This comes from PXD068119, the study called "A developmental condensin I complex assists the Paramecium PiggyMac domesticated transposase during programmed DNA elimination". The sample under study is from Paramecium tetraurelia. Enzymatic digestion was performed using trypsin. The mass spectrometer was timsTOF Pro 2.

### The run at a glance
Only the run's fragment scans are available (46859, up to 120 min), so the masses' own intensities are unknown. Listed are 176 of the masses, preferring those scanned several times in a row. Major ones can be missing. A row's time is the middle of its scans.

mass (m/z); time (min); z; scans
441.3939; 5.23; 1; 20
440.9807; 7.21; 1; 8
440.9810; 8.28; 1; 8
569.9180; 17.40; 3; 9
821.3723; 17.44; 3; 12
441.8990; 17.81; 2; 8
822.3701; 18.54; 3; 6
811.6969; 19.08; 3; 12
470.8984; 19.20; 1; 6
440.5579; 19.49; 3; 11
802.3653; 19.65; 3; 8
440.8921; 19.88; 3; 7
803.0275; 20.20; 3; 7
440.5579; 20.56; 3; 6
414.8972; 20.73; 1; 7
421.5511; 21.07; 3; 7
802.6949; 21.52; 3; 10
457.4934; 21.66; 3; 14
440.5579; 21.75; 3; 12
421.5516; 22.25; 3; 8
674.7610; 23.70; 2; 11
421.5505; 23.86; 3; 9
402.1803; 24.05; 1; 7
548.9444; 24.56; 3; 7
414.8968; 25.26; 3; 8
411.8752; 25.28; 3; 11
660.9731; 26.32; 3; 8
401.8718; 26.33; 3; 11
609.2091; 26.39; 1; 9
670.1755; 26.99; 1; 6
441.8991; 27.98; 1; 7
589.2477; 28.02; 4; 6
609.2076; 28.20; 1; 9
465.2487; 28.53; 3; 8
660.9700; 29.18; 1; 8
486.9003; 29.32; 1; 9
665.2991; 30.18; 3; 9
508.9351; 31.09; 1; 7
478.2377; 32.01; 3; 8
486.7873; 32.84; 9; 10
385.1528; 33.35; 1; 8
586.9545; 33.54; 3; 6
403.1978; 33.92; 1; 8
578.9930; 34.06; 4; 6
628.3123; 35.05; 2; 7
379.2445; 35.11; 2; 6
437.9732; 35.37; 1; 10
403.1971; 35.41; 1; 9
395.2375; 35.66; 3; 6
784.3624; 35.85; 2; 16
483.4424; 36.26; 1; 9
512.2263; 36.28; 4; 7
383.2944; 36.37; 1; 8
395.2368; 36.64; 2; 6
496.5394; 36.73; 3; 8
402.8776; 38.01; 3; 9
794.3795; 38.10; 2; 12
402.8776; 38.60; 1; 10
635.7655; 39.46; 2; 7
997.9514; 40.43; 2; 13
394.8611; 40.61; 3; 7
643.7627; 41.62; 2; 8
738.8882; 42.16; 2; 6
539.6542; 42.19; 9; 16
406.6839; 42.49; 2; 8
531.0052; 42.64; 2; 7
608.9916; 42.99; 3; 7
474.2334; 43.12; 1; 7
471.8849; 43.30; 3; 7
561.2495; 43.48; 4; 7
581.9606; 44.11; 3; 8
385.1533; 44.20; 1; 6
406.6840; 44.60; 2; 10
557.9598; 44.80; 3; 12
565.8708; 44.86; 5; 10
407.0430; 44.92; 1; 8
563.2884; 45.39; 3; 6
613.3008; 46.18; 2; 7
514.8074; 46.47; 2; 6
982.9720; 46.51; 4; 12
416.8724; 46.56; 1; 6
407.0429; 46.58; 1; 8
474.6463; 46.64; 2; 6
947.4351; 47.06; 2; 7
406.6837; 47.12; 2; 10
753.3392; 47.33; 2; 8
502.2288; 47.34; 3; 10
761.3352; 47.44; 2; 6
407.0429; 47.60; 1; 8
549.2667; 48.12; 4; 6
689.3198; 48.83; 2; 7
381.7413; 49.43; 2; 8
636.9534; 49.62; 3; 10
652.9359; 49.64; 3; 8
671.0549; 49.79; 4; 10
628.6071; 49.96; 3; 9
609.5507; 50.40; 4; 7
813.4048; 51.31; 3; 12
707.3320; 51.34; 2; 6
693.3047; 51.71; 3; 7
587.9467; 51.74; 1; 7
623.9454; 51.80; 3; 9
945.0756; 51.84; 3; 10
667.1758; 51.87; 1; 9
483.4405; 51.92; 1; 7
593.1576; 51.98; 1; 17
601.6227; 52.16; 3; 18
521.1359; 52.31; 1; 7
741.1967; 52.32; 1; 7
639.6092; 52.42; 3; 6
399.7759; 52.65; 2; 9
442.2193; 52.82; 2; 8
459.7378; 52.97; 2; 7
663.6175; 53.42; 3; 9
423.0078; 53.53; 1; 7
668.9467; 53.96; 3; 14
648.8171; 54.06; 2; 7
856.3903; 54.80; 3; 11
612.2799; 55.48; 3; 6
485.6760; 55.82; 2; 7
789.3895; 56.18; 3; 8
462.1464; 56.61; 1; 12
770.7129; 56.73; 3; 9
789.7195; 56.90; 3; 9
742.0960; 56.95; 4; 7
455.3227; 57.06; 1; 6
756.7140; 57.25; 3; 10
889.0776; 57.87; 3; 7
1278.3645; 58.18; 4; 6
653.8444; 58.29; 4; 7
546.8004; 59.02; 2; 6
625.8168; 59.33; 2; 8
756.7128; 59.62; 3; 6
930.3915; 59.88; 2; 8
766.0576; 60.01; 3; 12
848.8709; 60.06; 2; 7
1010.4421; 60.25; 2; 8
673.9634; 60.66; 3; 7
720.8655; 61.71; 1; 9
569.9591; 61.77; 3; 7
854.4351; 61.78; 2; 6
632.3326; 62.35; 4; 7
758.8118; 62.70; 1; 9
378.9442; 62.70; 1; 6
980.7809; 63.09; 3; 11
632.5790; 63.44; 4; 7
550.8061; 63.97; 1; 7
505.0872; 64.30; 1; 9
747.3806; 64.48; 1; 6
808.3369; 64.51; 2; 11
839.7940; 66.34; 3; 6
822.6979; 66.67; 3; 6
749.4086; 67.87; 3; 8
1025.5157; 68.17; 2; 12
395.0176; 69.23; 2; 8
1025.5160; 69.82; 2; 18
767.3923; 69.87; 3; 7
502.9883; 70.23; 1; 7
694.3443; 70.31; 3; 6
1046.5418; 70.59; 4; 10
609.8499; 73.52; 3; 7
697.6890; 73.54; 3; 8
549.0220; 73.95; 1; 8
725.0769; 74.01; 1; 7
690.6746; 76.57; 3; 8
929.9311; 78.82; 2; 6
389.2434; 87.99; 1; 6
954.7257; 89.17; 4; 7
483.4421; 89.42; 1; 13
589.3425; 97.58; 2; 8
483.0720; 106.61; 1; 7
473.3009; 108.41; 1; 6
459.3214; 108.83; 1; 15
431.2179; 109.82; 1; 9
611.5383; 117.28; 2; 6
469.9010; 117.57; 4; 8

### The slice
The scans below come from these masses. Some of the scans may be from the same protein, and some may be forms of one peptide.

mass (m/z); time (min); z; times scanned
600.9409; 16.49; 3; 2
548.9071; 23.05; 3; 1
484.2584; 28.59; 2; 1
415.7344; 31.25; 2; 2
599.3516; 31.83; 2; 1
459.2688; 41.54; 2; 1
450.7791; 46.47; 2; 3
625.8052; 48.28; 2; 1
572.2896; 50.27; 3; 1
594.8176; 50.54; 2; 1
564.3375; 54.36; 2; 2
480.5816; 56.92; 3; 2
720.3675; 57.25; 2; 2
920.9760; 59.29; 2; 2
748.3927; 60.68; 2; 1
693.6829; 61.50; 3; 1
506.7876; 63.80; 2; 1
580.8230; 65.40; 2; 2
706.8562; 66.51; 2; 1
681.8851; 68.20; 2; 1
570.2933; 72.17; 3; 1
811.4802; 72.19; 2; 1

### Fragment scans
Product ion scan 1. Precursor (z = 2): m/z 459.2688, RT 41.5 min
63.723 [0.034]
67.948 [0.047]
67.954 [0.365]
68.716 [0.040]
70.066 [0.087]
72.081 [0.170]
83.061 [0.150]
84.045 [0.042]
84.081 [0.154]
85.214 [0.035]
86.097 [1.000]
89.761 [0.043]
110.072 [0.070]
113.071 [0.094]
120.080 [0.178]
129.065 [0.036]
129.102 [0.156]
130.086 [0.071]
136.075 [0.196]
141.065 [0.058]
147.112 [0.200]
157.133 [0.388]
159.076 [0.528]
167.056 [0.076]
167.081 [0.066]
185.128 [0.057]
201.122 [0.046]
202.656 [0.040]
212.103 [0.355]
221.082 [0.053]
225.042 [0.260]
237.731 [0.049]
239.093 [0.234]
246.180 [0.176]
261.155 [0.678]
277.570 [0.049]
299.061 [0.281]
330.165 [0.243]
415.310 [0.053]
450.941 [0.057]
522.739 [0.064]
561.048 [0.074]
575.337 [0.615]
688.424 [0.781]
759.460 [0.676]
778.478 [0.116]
Ion assignments: 147.112 y1 +K | 246.180 y2 +V | 575.337 y5 +SEL | 688.424 y6 +L | 759.460 y7 +A | 159.076 b2 +AS | 129.102 y1-H2O | 130.086 y1-NH3 | 141.065 b2-H2O | 212.103 b3-H2O | 157.133 int AL-CO | 185.128 int AL | 201.122 int LS | 330.165 int LSE | 72.081 V immonium | 84.045 E-H2O immonium | 84.081 K-NH3 immonium | 86.097 L/I immonium
Ranking: {"ASALSELVK": "very high, 99%"}
Protein: V-type proton ATPase subunit C (GSPATT00039676001, A0DMM7)

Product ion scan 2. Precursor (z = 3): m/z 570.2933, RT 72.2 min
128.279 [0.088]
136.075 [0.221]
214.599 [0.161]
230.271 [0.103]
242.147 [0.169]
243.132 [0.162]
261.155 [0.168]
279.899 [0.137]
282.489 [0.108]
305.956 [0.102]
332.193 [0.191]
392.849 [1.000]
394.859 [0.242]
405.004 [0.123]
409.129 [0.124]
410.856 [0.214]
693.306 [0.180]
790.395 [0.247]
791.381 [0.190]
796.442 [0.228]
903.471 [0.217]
Ion assignments: 261.155 y2 +NK | 332.193 y3 +A | 790.395 y7 | 903.471 y8 +L | 693.306 b6 | 136.075 Y immonium
Ranking: {"YTADIELLETDIANK": "high, 90%"}
Protein: Trichocyst matrix protein (GSPATT00028551001, A0BG49)

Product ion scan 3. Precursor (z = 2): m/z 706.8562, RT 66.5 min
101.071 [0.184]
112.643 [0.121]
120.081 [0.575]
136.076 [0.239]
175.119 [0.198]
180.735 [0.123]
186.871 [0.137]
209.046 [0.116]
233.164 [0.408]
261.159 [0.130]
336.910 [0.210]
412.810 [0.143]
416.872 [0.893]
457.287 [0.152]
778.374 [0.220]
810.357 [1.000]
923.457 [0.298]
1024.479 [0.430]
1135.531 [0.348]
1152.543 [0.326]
Ion assignments: 175.119 y1 +R | 810.357 y6 | 923.457 y7 +L | 1024.479 y8 +T | 1152.543 y9 +Q | 261.159 b2 +IF | 1135.531 y9-NH3 | 233.164 a2 | 101.071 Q immonium | 120.081 F immonium | 136.076 Y immonium
Ranking: {"IFQTLYDLEDR": "very high, 99%"}
Protein: Trichocyst matrix protein (GSPATT00010019001, A0CSI0)

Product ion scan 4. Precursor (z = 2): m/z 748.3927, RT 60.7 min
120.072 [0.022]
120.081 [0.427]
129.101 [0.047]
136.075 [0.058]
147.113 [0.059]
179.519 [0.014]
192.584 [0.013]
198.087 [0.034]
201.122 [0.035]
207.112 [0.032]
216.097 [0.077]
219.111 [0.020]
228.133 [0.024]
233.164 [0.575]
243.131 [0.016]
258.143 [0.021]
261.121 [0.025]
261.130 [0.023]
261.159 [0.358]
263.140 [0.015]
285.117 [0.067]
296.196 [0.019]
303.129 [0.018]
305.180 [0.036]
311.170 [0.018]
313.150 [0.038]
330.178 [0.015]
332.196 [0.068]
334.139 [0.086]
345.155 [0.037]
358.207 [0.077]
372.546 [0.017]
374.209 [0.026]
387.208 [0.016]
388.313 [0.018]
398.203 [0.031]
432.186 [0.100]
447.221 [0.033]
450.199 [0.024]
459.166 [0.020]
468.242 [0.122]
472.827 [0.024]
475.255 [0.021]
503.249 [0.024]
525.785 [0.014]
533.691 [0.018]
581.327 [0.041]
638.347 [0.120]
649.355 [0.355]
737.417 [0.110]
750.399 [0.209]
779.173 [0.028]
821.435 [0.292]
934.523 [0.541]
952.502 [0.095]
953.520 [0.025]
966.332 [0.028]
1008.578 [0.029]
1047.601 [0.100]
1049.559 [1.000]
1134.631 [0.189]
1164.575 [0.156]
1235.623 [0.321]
Ion assignments: 147.113 y1 +K | 305.180 y3 +GT | 468.242 y4 +Y | 581.327 y5 +L | 638.347 y6 +G | 737.417 y7 +V | 952.502 y9 +SQ | 1049.559 y10 +P | 1164.575 y11 +D | 1235.623 y12 +A | 261.159 b2 +LF | 332.196 b3 +A | 447.221 b4 +D | 129.101 y1-H2O | 233.164 a2 | 198.087 int SQ-H2O | 216.097 int SQ | 219.111 int FA | 228.133 int QV | 313.150 int PSQ | 334.139 int FAD | 120.081 F immonium | 136.075 Y immonium
Ranking: {"LFADPSQVGLYGTK": "very high, 99%"}
Protein: V-type proton ATPase subunit C (GSPATT00039676001, A0DMM7)

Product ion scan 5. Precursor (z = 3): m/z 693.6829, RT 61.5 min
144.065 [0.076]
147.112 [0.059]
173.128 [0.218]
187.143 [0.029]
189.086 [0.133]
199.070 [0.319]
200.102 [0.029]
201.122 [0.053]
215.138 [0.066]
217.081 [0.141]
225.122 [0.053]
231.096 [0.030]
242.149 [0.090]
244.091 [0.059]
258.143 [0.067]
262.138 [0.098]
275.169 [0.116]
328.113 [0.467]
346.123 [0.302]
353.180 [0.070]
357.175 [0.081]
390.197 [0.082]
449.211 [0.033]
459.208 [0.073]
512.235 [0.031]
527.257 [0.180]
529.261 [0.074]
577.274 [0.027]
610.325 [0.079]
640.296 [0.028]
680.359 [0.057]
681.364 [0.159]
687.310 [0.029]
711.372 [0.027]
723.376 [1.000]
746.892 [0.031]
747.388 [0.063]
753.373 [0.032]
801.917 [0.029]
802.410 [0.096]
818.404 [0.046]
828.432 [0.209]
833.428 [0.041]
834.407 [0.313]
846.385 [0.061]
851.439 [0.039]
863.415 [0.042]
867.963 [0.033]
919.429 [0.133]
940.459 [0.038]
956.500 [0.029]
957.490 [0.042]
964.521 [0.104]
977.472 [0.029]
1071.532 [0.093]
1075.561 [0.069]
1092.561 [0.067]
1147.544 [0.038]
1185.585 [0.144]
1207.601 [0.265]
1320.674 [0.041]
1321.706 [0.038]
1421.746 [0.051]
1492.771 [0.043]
Ion assignments: 147.112 y1 +K | 275.169 y2 +Q | 390.197 y3 +D | 527.257 y4 +H | 723.376 y6 +PV | 851.439 y7 +Q | 964.521 y8 +L | 1207.601 y10 +DQ | 1320.674 y11 +L | 1421.746 y12 +T | 711.372 y12++ | 1492.771 y13 +A | 746.892 y13++ | 217.081 b2 +DT | 346.123 b3 +E | 459.208 b4 +L | 258.143 y2-NH3 | 833.428 y7-H2O | 834.407 y7-NH3 | 1075.561 y9-NH3 | 801.917 y14-H2O++ | 802.410 y14-NH3++ | 199.070 b2-H2O | 328.113 b3-H2O | 640.296 b6-H2O | 189.086 a2 | 187.143 int TL-CO | 200.102 int QA | 215.138 int TL | 231.096 int TE | 242.149 int LQ | 244.091 int DQ | 357.175 int LDQ | 449.211 int PVHD | 577.274 int PVHDQ
Ranking: {"DTELQATLDQLQPVHDQK": "very high, 99%"}
Protein: Trichocyst matrix protein (GSPATT00010019001, A0CSI0)

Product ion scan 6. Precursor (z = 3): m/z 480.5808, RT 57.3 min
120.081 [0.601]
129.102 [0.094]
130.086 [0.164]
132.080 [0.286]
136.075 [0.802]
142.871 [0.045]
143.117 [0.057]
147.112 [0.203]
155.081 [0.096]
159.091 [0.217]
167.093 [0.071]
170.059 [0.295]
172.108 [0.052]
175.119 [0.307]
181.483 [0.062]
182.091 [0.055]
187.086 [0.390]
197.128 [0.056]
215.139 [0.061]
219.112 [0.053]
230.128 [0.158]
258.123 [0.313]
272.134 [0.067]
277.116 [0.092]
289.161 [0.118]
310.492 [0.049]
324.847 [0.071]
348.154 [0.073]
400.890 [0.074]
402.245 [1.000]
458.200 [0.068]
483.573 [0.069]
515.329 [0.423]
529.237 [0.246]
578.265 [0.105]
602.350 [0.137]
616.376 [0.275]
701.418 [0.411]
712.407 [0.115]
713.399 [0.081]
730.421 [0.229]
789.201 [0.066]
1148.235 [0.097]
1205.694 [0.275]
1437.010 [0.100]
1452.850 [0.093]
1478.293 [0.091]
Ion assignments: 175.119 y1 +R | 289.161 y2 +N | 402.245 y3 +L | 515.329 y4 +L | 616.376 y5 +T | 730.421 y6 +N | 272.134 y2-NH3 | 712.407 y6-H2O | 713.399 y6-NH3 | 182.091 b2-H2O | 458.200 b4-H2O | 529.237 b5-H2O | 172.108 a2 | 197.128 int TL-H2O | 215.139 int TL | 219.112 int AF | 277.116 int FE | 348.154 int AFE | 120.081 F immonium | 136.075 Y immonium
Ranking: {"QAFEAYNTLLNR": "very high, 99%"}
Protein: Trichocyst matrix protein (GSPATT00010019001, A0CSI0)

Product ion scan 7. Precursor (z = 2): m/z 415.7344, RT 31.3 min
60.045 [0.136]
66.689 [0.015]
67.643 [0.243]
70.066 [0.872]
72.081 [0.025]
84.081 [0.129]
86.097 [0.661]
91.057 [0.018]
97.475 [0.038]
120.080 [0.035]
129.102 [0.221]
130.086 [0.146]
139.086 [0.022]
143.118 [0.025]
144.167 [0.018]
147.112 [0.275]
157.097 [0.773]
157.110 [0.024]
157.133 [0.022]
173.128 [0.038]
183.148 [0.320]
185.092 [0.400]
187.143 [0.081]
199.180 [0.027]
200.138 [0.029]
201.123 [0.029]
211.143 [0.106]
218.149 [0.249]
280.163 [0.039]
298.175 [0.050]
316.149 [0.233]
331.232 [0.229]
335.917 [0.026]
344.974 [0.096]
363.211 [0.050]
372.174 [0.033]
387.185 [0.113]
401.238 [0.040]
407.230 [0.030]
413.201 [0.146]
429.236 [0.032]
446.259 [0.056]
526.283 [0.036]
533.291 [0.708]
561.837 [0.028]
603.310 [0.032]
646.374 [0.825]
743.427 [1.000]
Ion assignments: 147.112 y1 +K | 218.149 y2 +A | 331.232 y3 +I | 446.259 y4 +D | 533.291 y5 +S | 646.374 y6 +L | 743.427 y7 +P | 185.092 b2 +SP | 298.175 b3 +L | 129.102 y1-H2O | 130.086 y1-NH3 | 200.138 y2-H2O | 201.123 y2-NH3 | 429.236 y4-NH3 | 363.211 y7-H2O++ | 280.163 b3-H2O | 60.045 a1 | 157.097 a2 | 183.148 int PL-CO | 211.143 int PL | 316.149 int LSD | 387.185 int SDIA | 413.201 int PLSD | 526.283 int PLSDI | 70.066 P immonium | 84.081 K-NH3 immonium | 86.097 L/I immonium
Ranking: {"SPLSDIAK": "very high, 99%"}
Protein: Trichocyst matrix protein (GSPATT00028551001, A0BG49)

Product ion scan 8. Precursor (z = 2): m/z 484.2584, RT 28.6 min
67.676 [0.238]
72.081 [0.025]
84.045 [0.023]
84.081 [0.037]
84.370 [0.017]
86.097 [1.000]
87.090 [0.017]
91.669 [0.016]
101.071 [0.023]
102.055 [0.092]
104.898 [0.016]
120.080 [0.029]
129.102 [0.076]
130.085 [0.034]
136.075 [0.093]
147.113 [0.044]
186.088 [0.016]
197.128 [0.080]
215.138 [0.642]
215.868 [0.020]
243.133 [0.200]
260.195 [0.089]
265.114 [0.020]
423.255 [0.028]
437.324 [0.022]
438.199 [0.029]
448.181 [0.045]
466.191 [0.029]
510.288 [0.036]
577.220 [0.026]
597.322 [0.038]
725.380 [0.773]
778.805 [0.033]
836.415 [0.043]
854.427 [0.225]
Ion assignments: 147.113 y1 +K | 260.195 y2 +I | 423.255 y3 +Y | 510.288 y4 +S | 597.322 y5 +S | 725.380 y7 +GA | 854.427 y8 +E | 243.133 b2 +LE | 129.102 y1-H2O | 130.085 y1-NH3 | 836.415 y8-H2O | 215.138 a2 | 84.045 E-H2O immonium | 84.081 K-NH3 immonium | 86.097 L/I immonium | 102.055 E immonium | 136.075 Y immonium
Ranking: {"LEGASSYIK": "very high, 99%"}
Protein: Trichocyst matrix protein (GSPATT00028551001, A0BG49)

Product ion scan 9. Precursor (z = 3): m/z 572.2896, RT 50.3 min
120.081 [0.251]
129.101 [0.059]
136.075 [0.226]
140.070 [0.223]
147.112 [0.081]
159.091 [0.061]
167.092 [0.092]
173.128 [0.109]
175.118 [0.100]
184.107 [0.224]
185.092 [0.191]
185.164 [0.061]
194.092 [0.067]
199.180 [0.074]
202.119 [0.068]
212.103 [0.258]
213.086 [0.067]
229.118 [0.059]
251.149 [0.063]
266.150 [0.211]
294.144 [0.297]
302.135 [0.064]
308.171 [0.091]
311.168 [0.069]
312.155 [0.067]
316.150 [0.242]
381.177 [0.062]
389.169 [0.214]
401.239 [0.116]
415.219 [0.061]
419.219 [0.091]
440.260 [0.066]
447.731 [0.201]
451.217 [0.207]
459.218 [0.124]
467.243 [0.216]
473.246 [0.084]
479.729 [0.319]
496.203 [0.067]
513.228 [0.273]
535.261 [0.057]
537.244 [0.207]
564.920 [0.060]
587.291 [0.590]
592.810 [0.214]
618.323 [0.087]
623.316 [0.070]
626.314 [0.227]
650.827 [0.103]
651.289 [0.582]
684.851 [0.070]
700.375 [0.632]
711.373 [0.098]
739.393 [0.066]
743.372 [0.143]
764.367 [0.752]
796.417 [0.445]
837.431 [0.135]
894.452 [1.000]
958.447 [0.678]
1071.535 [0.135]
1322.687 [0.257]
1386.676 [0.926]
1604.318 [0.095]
Ion assignments: 175.118 y1 +R | 537.244 y4 +TNM[Oxidation] | 651.289 y5 +N | 764.367 y6 +L | 451.217 y7++ +H | 958.447 y8 +G | 479.729 y8++ | 1071.535 y9 +I | 592.810 y10++ +L | 1386.676 y12 +SD | 743.372 y13++ +V | 473.246 y4-CH4SO | 587.291 y5-CH4SO | 700.375 y6-CH4SO | 837.431 y7-CH4SO | 419.219 y7-CH4SO++ | 894.452 y8-CH4SO | 447.731 y8-CH4SO++ | 711.373 y13-CH4SO++ | 212.103 b2-H2O | 213.086 b2-NH3 | 311.168 b3-H2O | 312.155 b3-NH3 | 513.228 b5-H2O | 626.314 b6-H2O | 739.393 b7-H2O | 796.417 b8-H2O | 467.243 b9-H2O++ | 202.119 a2 | 229.118 int DL | 251.149 int HL | 302.135 int VSD | 308.171 int IGH | 316.150 int SDL | 415.219 int VSDL
Ranking: {"QTVSDLIGHLNTNM[Oxidation]R": "very high, 99%"}
Protein: Trichocyst matrix protein (GSPATT00010019001, A0CSI0)

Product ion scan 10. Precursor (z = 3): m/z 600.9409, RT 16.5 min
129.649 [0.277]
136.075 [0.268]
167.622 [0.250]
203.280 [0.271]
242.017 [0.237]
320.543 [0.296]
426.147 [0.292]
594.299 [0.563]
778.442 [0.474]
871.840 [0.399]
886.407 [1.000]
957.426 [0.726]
Ion assignments: 594.299 y4 | 886.407 y6 +YE | 957.426 y7 +A | 136.075 Y immonium
Ranking: {"RAEC[Carbamidomethyl]QQAAYEYQQR": "low, 60%"}
Protein: Trichocyst matrix protein (GSPATT00010019001, A0CSI0), if the peptide is right

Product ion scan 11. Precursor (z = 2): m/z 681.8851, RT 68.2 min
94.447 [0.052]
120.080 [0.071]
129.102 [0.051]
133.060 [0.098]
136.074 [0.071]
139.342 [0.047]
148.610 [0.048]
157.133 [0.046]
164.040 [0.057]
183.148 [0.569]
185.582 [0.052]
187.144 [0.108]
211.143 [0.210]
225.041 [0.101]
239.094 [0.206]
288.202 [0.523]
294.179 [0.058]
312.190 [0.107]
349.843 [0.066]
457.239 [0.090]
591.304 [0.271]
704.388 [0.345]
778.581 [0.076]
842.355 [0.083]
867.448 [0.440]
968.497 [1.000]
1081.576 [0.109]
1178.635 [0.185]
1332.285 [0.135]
Ion assignments: 288.202 y2 +IR | 591.304 y5 +TSD | 704.388 y6 +L | 867.448 y7 +Y | 968.497 y8 +T | 1081.576 y9 +I | 1178.635 y10 +P | 157.133 a2 | 183.148 int PI-CO | 211.143 int PI | 294.179 int PIT-H2O | 312.190 int PIT | 136.074 Y immonium
Ranking: {"IAPITYLTSDIR": "very high, 99%"}
Protein: Replication factor C subunit 1 (GSPATT00027123001, A0EHK8)

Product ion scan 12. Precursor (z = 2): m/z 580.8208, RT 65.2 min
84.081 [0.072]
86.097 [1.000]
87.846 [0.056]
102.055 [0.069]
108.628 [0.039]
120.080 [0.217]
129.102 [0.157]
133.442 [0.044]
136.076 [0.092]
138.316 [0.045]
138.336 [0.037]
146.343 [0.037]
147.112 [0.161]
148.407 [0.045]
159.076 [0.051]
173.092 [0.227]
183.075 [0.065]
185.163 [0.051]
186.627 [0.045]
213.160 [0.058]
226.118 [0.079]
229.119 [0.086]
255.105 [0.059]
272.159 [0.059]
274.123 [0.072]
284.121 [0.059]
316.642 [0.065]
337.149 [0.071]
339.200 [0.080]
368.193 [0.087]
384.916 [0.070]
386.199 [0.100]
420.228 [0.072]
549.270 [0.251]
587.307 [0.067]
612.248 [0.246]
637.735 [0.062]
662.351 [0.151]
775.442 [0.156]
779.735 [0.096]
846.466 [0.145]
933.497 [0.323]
Ion assignments: 147.112 y1 +K | 420.228 y3 +C[Carbamidomethyl]I | 549.270 y4 +E | 662.351 y5 +I | 775.442 y6 +L | 846.466 y7 +A | 933.497 y8 +S | 386.199 b5 | 129.102 y1-H2O | 368.193 b5-H2O | 159.076 int SA | 272.159 int ISA | 274.123 int C[Carbamidomethyl]I | 84.081 K-NH3 immonium | 86.097 L/I immonium | 102.055 E immonium
Ranking: {"GGISALIEC[Carbamidomethyl]IK": "very high, 99%"}
Protein: Replication factor C subunit 1 (GSPATT00027123001, A0EHK8)

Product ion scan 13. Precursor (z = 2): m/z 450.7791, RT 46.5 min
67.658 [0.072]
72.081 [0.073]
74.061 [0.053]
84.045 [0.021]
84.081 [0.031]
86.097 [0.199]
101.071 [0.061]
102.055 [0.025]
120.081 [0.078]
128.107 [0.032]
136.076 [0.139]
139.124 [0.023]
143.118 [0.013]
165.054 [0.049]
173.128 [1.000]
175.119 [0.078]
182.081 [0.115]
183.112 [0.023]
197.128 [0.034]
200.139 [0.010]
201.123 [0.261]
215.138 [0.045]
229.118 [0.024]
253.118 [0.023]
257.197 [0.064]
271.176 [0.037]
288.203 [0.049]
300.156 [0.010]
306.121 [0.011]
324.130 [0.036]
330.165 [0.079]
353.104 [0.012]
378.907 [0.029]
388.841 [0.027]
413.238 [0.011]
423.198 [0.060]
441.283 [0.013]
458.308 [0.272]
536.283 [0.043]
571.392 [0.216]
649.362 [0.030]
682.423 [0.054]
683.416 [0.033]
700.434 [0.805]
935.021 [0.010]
Ion assignments: 175.119 y1 +R | 288.203 y2 +I | 458.308 y4 +GI | 571.392 y5 +I | 700.434 y6 +E | 201.123 b2 +TV | 330.165 b3 +E | 271.176 y2-NH3 | 441.283 y4-NH3 | 682.423 y6-H2O | 183.112 b2-H2O | 74.061 a1 | 173.128 a2 | 229.118 int VE | 300.156 int EIG | 413.238 int EIGI | 72.081 V immonium | 84.045 E-H2O immonium | 86.097 L/I immonium | 102.055 E immonium
Ranking: {"TVEIGIIR": "very high, 99%"}
Protein: Trichocyst matrix protein (GSPATT00028551001, A0BG49)

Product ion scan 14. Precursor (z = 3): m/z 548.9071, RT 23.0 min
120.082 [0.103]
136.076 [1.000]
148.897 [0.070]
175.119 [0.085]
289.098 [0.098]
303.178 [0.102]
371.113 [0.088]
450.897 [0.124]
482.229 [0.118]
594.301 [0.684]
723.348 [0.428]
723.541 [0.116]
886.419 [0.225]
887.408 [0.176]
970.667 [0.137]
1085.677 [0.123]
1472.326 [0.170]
Ion assignments: 175.119 y1 +R | 303.178 y2 +Q | 594.301 y4 +YQ | 723.348 y5 +E | 886.419 y6 +Y | 289.098 int C[Carbamidomethyl]Q | 136.076 Y immonium
Ranking: {"AEC[Carbamidomethyl]QQAAYEYQQR": "high, 90%"}
Protein: Trichocyst matrix protein (GSPATT00010019001, A0CSI0)

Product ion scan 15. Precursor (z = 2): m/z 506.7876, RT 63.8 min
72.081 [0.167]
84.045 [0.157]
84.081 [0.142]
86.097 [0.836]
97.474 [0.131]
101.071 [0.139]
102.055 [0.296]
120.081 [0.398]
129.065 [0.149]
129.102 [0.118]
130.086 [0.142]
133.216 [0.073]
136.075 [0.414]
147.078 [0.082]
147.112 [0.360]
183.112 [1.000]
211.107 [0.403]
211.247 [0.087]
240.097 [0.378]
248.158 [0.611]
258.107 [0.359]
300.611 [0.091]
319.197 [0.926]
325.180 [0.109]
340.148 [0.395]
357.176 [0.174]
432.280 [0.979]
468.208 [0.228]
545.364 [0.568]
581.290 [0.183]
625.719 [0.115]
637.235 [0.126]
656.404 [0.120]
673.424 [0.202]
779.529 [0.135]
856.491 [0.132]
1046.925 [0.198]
Ion assignments: 147.112 y1 +K | 248.158 y2 +T | 319.197 y3 +A | 432.280 y4 +L | 545.364 y5 +I | 673.424 y6 +Q | 211.107 b2 +[Gln->pyro-Glu]-QV | 340.148 b3 +E | 468.208 b4 +Q | 581.290 b5 +I | 129.102 y1-H2O | 130.086 y1-NH3 | 84.045 a1 | 183.112 a2 | 240.097 int EQ-H2O | 258.107 int EQ | 357.176 int VEQ | 72.081 V immonium | 84.081 K-NH3 immonium | 86.097 L/I immonium | 101.071 Q immonium | 102.055 E immonium
Ranking: {"[Gln->pyro-Glu]-QVEQILATK": "very high, 99%"}
Protein: Trichocyst matrix protein (GSPATT00028551001, A0BG49)

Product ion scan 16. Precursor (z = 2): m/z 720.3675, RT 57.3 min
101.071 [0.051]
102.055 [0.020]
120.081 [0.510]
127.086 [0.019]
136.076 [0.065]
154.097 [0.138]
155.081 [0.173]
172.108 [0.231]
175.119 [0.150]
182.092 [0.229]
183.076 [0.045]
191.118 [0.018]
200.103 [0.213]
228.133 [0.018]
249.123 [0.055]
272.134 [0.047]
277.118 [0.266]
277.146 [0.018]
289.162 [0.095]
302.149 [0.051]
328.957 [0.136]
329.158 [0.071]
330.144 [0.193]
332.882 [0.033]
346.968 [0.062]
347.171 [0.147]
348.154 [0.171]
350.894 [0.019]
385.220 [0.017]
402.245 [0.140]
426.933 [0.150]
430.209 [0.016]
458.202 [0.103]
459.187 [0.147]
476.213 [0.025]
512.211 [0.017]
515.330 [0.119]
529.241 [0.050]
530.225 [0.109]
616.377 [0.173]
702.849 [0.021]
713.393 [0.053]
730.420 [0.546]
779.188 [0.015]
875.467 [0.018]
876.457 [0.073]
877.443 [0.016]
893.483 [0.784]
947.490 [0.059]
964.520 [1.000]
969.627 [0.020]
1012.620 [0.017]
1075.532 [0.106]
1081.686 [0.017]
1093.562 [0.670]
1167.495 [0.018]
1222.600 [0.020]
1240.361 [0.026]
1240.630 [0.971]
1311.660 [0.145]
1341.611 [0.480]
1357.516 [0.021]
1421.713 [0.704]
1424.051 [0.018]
Same neutral mass as scan 6, at another charge and at about the same time. Recurring here: scan 6's y1, y2, y3, y4, y5 and y6.
Ion assignments: 175.119 y1 +R | 289.162 y2 +N | 402.245 y3 +L | 515.330 y4 +L | 616.377 y5 +T | 730.420 y6 +N | 893.483 y7 +Y | 964.520 y8 +A | 1093.562 y9 +E | 1240.630 y10 +F | 1311.660 y11 +A | 200.103 b2 +QA | 347.171 b3 +F | 476.213 b4 +E | 272.134 y2-NH3 | 385.220 y3-NH3 | 713.393 y6-NH3 | 875.467 y7-H2O | 876.457 y7-NH3 | 947.490 y8-NH3 | 182.092 b2-H2O | 183.076 b2-NH3 | 329.158 b3-H2O | 330.144 b3-NH3 | 458.202 b4-H2O | 459.187 b4-NH3 | 529.241 b5-H2O | 530.225 b5-NH3 | 101.071 a1 | 172.108 a2 | 228.133 int LN | 249.123 int FE-CO | 277.118 int FE | 348.154 int AFE | 102.055 E immonium | 120.081 F immonium | 136.076 Y immonium
Ranking: {"QAFEAYNTLLNR": "very high, 99%"}
Protein: Trichocyst matrix protein (GSPATT00010019001, A0CSI0)

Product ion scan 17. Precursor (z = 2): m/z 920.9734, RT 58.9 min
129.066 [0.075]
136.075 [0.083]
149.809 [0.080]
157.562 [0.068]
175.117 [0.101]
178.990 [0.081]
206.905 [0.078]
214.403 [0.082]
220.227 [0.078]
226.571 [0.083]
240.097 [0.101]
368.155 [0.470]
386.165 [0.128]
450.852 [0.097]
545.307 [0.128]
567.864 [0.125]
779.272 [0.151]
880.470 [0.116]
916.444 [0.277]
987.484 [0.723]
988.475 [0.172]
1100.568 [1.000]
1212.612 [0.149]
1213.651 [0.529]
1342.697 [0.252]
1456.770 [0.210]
Ion assignments: 175.117 y1 +R | 545.307 y4 +EQL | 916.444 y7 +NQE | 987.484 y8 +A | 1100.568 y9 +L | 1213.651 y10 +I | 1342.697 y11 +E | 386.165 b3 +EQQ | 240.097 b2-H2O | 368.155 b3-H2O
Ranking: {"EQQLEILANQEEQLR": "very high, 99%"}
Protein: Trichocyst matrix protein (GSPATT00028551001, A0BG49)

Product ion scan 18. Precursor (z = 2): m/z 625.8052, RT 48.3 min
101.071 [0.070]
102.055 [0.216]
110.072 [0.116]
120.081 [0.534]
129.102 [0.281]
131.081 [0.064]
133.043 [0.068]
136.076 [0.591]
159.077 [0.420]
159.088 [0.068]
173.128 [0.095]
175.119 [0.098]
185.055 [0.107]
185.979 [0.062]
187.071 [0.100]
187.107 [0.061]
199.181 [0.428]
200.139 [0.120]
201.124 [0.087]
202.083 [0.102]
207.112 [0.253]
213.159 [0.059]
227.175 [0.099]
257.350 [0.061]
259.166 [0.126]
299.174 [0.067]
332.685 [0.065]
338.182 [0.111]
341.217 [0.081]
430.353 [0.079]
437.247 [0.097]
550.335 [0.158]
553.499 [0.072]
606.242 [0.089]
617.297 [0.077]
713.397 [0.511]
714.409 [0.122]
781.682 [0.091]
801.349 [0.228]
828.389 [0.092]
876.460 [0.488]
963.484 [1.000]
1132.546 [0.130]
Ion assignments: 175.119 y1 +R | 338.182 y2 +Y | 437.247 y3 +V | 550.335 y4 +L | 713.397 y5 +Y | 876.460 y6 +Y | 963.484 y7 +S | 159.077 b2 +TG | 1132.546 y9-NH3 | 131.081 a2 | 617.297 p-NH3++ | 187.071 int GE | 213.159 int LV | 102.055 E immonium | 136.076 Y immonium
Ranking: {"TGESYYLVYR": "very high, 99%"}
Protein: RanBD1 domain-containing protein (GSPATT00008314001, A0CM18)

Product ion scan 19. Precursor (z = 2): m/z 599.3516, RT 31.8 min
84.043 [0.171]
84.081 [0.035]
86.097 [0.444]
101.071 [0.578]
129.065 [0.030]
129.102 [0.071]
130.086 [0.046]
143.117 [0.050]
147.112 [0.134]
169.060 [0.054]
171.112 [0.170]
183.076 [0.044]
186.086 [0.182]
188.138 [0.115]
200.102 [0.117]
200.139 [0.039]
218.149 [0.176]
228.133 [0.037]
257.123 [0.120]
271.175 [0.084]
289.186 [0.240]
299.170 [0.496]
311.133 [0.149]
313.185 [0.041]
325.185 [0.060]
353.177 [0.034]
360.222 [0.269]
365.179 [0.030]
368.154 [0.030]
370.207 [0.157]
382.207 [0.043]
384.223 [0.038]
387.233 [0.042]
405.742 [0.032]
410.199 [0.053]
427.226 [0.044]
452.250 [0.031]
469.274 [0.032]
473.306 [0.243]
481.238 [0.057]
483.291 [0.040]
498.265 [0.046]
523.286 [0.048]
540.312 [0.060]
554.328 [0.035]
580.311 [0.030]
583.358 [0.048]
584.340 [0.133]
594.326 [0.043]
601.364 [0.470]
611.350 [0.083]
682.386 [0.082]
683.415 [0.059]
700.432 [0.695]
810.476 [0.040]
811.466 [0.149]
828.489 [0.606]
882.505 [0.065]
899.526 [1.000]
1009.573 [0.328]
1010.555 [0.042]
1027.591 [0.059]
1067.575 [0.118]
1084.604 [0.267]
Ion assignments: 147.112 y1 +K | 218.149 y2 +A | 289.186 y3 +A | 360.222 y4 +A | 473.306 y5 +L | 601.364 y6 +Q | 700.432 y7 +V | 828.489 y8 +Q | 899.526 y9 +A | 1027.591 y10 +Q | 1084.604 y11 +G | 171.112 b2 +LG | 299.170 b3 +Q | 370.207 b4 +A | 498.265 b5 +Q | 129.102 y1-H2O | 130.086 y1-NH3 | 200.139 y2-H2O | 584.340 y6-NH3 | 811.466 y8-NH3 | 882.505 y9-NH3 | 1010.555 y10-NH3 | 1067.575 y11-NH3 | 353.177 b4-NH3 | 481.238 b5-NH3 | 580.311 b6-NH3 | 143.117 a2 | 271.175 a3 | 186.086 int GQ | 200.102 int QA | 228.133 int QV | 257.123 int GQA | 313.185 int QLA | 384.223 int QLAA | 427.226 int QAQV | 469.274 int QVQL | 84.043 Q-NH3 immonium | 84.081 K-NH3 immonium | 86.097 L/I immonium | 101.071 Q immonium
Ranking: {"LGQAQVQLAAAK": "very high, 99%"}
Protein: Trichocyst matrix protein (GSPATT00028551001, A0BG49)

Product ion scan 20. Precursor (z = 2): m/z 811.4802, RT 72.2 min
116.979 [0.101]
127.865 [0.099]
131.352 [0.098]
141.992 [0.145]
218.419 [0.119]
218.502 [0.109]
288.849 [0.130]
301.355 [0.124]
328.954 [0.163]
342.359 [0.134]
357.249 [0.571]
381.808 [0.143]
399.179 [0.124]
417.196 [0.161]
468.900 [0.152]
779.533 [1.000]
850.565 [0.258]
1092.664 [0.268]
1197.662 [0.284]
Ion assignments: 357.249 y3 +PLK | 779.533 y7 | 850.565 y8 +A | 1092.664 y10 +NQ | 417.196 b4 | 399.179 b4-H2O
Ranking: {"ISTDLNQAPVILPLK": "high, 90%"}
Protein: Ribosome biogenesis protein BOP1 homolog (GSPATT00017954001, A0DKQ7)

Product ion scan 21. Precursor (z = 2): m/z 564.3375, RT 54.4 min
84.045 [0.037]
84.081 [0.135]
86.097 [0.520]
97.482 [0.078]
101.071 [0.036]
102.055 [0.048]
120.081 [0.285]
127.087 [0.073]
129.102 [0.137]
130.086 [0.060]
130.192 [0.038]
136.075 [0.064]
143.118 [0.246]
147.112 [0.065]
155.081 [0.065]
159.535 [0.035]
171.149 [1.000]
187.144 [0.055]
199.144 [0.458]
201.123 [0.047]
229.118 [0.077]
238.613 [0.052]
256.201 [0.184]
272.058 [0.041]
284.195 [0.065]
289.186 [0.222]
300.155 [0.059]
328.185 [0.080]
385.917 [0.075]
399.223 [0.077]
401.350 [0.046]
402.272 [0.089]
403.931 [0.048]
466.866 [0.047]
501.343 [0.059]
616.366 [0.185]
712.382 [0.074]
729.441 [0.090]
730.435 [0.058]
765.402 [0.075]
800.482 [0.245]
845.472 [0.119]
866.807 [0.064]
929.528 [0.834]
Ion assignments: 147.112 y1 +K | 289.186 y3 +AA | 402.272 y4 +I | 501.343 y5 +V | 616.366 y6 +D | 729.441 y7 +L | 800.482 y8 +A | 929.528 y9 +E | 199.144 b2 +VV | 328.185 b3 +E | 399.223 b4 +A | 129.102 y1-H2O | 130.086 y1-NH3 | 201.123 y2-NH3 | 171.149 a2 | 229.118 int VE | 284.195 int VIA | 300.155 int VEA | 84.045 E-H2O immonium | 84.081 K-NH3 immonium | 86.097 L/I immonium | 102.055 E immonium
Ranking: {"VVEALDVIAAK": "very high, 99%"}
Protein: Trichocyst matrix protein (GSPATT00028551001, A0BG49)

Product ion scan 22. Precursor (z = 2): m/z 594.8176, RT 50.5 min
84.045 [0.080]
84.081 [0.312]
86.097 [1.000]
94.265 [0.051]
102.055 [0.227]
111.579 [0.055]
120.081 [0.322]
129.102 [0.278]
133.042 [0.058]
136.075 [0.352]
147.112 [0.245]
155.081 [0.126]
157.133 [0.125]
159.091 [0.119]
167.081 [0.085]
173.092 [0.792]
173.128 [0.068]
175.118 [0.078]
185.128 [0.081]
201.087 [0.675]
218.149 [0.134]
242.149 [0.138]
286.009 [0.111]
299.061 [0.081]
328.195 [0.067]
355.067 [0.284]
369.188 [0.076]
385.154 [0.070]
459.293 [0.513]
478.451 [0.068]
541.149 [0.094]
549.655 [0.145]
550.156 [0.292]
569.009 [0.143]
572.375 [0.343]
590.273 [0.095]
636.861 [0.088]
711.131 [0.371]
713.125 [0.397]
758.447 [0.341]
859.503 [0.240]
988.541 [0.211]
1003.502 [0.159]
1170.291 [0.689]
Ion assignments: 147.112 y1 +K | 218.149 y2 +A | 459.293 y4 +LQ | 572.375 y5 +I | 758.447 y6 +W | 859.503 y7 +T | 988.541 y8 +E | 201.087 b2 +AE | 129.102 y1-H2O | 328.195 y3-H2O | 173.092 a2 | 242.149 int LQ | 84.045 E-H2O immonium | 84.081 K-NH3 immonium | 86.097 L/I immonium | 102.055 E immonium | 159.091 W immonium
Ranking: {"AEETWILQAK": "very high, 99%"}
Protein: Glycine cleavage system H protein (GSPATT00030476001, A0BMS3)

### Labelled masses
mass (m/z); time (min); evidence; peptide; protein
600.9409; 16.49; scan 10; RAEC[Carbamidomethyl]QQAAYEYQQR (uncertain); Trichocyst matrix protein (A0CSI0), if the peptide is right
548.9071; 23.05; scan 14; AEC[Carbamidomethyl]QQAAYEYQQR; Trichocyst matrix protein (A0CSI0)
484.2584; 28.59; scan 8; LEGASSYIK; Trichocyst matrix protein (A0BG49)
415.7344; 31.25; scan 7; SPLSDIAK; Trichocyst matrix protein (A0BG49)
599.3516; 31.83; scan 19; LGQAQVQLAAAK; Trichocyst matrix protein (A0BG49)
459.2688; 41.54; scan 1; ASALSELVK; V-type proton ATPase subunit C (A0DMM7)
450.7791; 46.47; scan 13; TVEIGIIR; Trichocyst matrix protein (A0BG49)
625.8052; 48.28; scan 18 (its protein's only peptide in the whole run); TGESYYLVYR; RanBD1 domain-containing protein (A0CM18) (rests on one peptide)
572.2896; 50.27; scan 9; QTVSDLIGHLNTNM[Oxidation]R; Trichocyst matrix protein (A0CSI0)
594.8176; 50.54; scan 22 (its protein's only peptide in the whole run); AEETWILQAK; Glycine cleavage system H protein (A0BMS3) (rests on one peptide)
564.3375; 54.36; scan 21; VVEALDVIAAK; Trichocyst matrix protein (A0BG49)
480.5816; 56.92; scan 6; QAFEAYNTLLNR; Trichocyst matrix protein (A0CSI0)
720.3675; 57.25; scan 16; QAFEAYNTLLNR; Trichocyst matrix protein (A0CSI0)
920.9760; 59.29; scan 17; EQQLEILANQEEQLR; Trichocyst matrix protein (A0BG49)
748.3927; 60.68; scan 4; LFADPSQVGLYGTK; V-type proton ATPase subunit C (A0DMM7)
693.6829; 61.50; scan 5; DTELQATLDQLQPVHDQK; Trichocyst matrix protein (A0CSI0)
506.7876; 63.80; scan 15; [Gln->pyro-Glu]-QVEQILATK; Trichocyst matrix protein (A0BG49)
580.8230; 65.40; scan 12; GGISALIEC[Carbamidomethyl]IK; Replication factor C subunit 1 (A0EHK8)
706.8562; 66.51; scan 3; IFQTLYDLEDR; Trichocyst matrix protein (A0CSI0)
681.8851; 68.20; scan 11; IAPITYLTSDIR; Replication factor C subunit 1 (A0EHK8)
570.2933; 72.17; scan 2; YTADIELLETDIANK; Trichocyst matrix protein (A0BG49)
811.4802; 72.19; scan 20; ISTDLNQAPVILPLK; Ribosome biogenesis protein BOP1 homolog (A0DKQ7)

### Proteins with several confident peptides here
- Scans 1 and 4: 2 peptides of V-type proton ATPase subunit C (GSPATT00039676001, A0DMM7). These scans cover residues 112-120 and 369-382 of its 402 residues.
- Scans 2, 7, 8, 13, 15, 17, 19 and 21: 8 peptides of Trichocyst matrix protein (GSPATT00028551001, A0BG49). These scans cover residues 56-63, 118-147, 167-177, 275-286 and 325-350 of its 354 residues.
- Scans 3, 5, 6, 9, 14 and 16: 5 peptides of Trichocyst matrix protein (GSPATT00010019001, A0CSI0). These scans cover residues 50-60, 97-114, 268-279, 328-340 and 349-363 of its 382 residues. Scan 10 may belong here too.
- Scans 11 and 12: 2 peptides of Replication factor C subunit 1 (GSPATT00027123001, A0EHK8). These scans cover residues 542-552 and 780-791 of its 972 residues.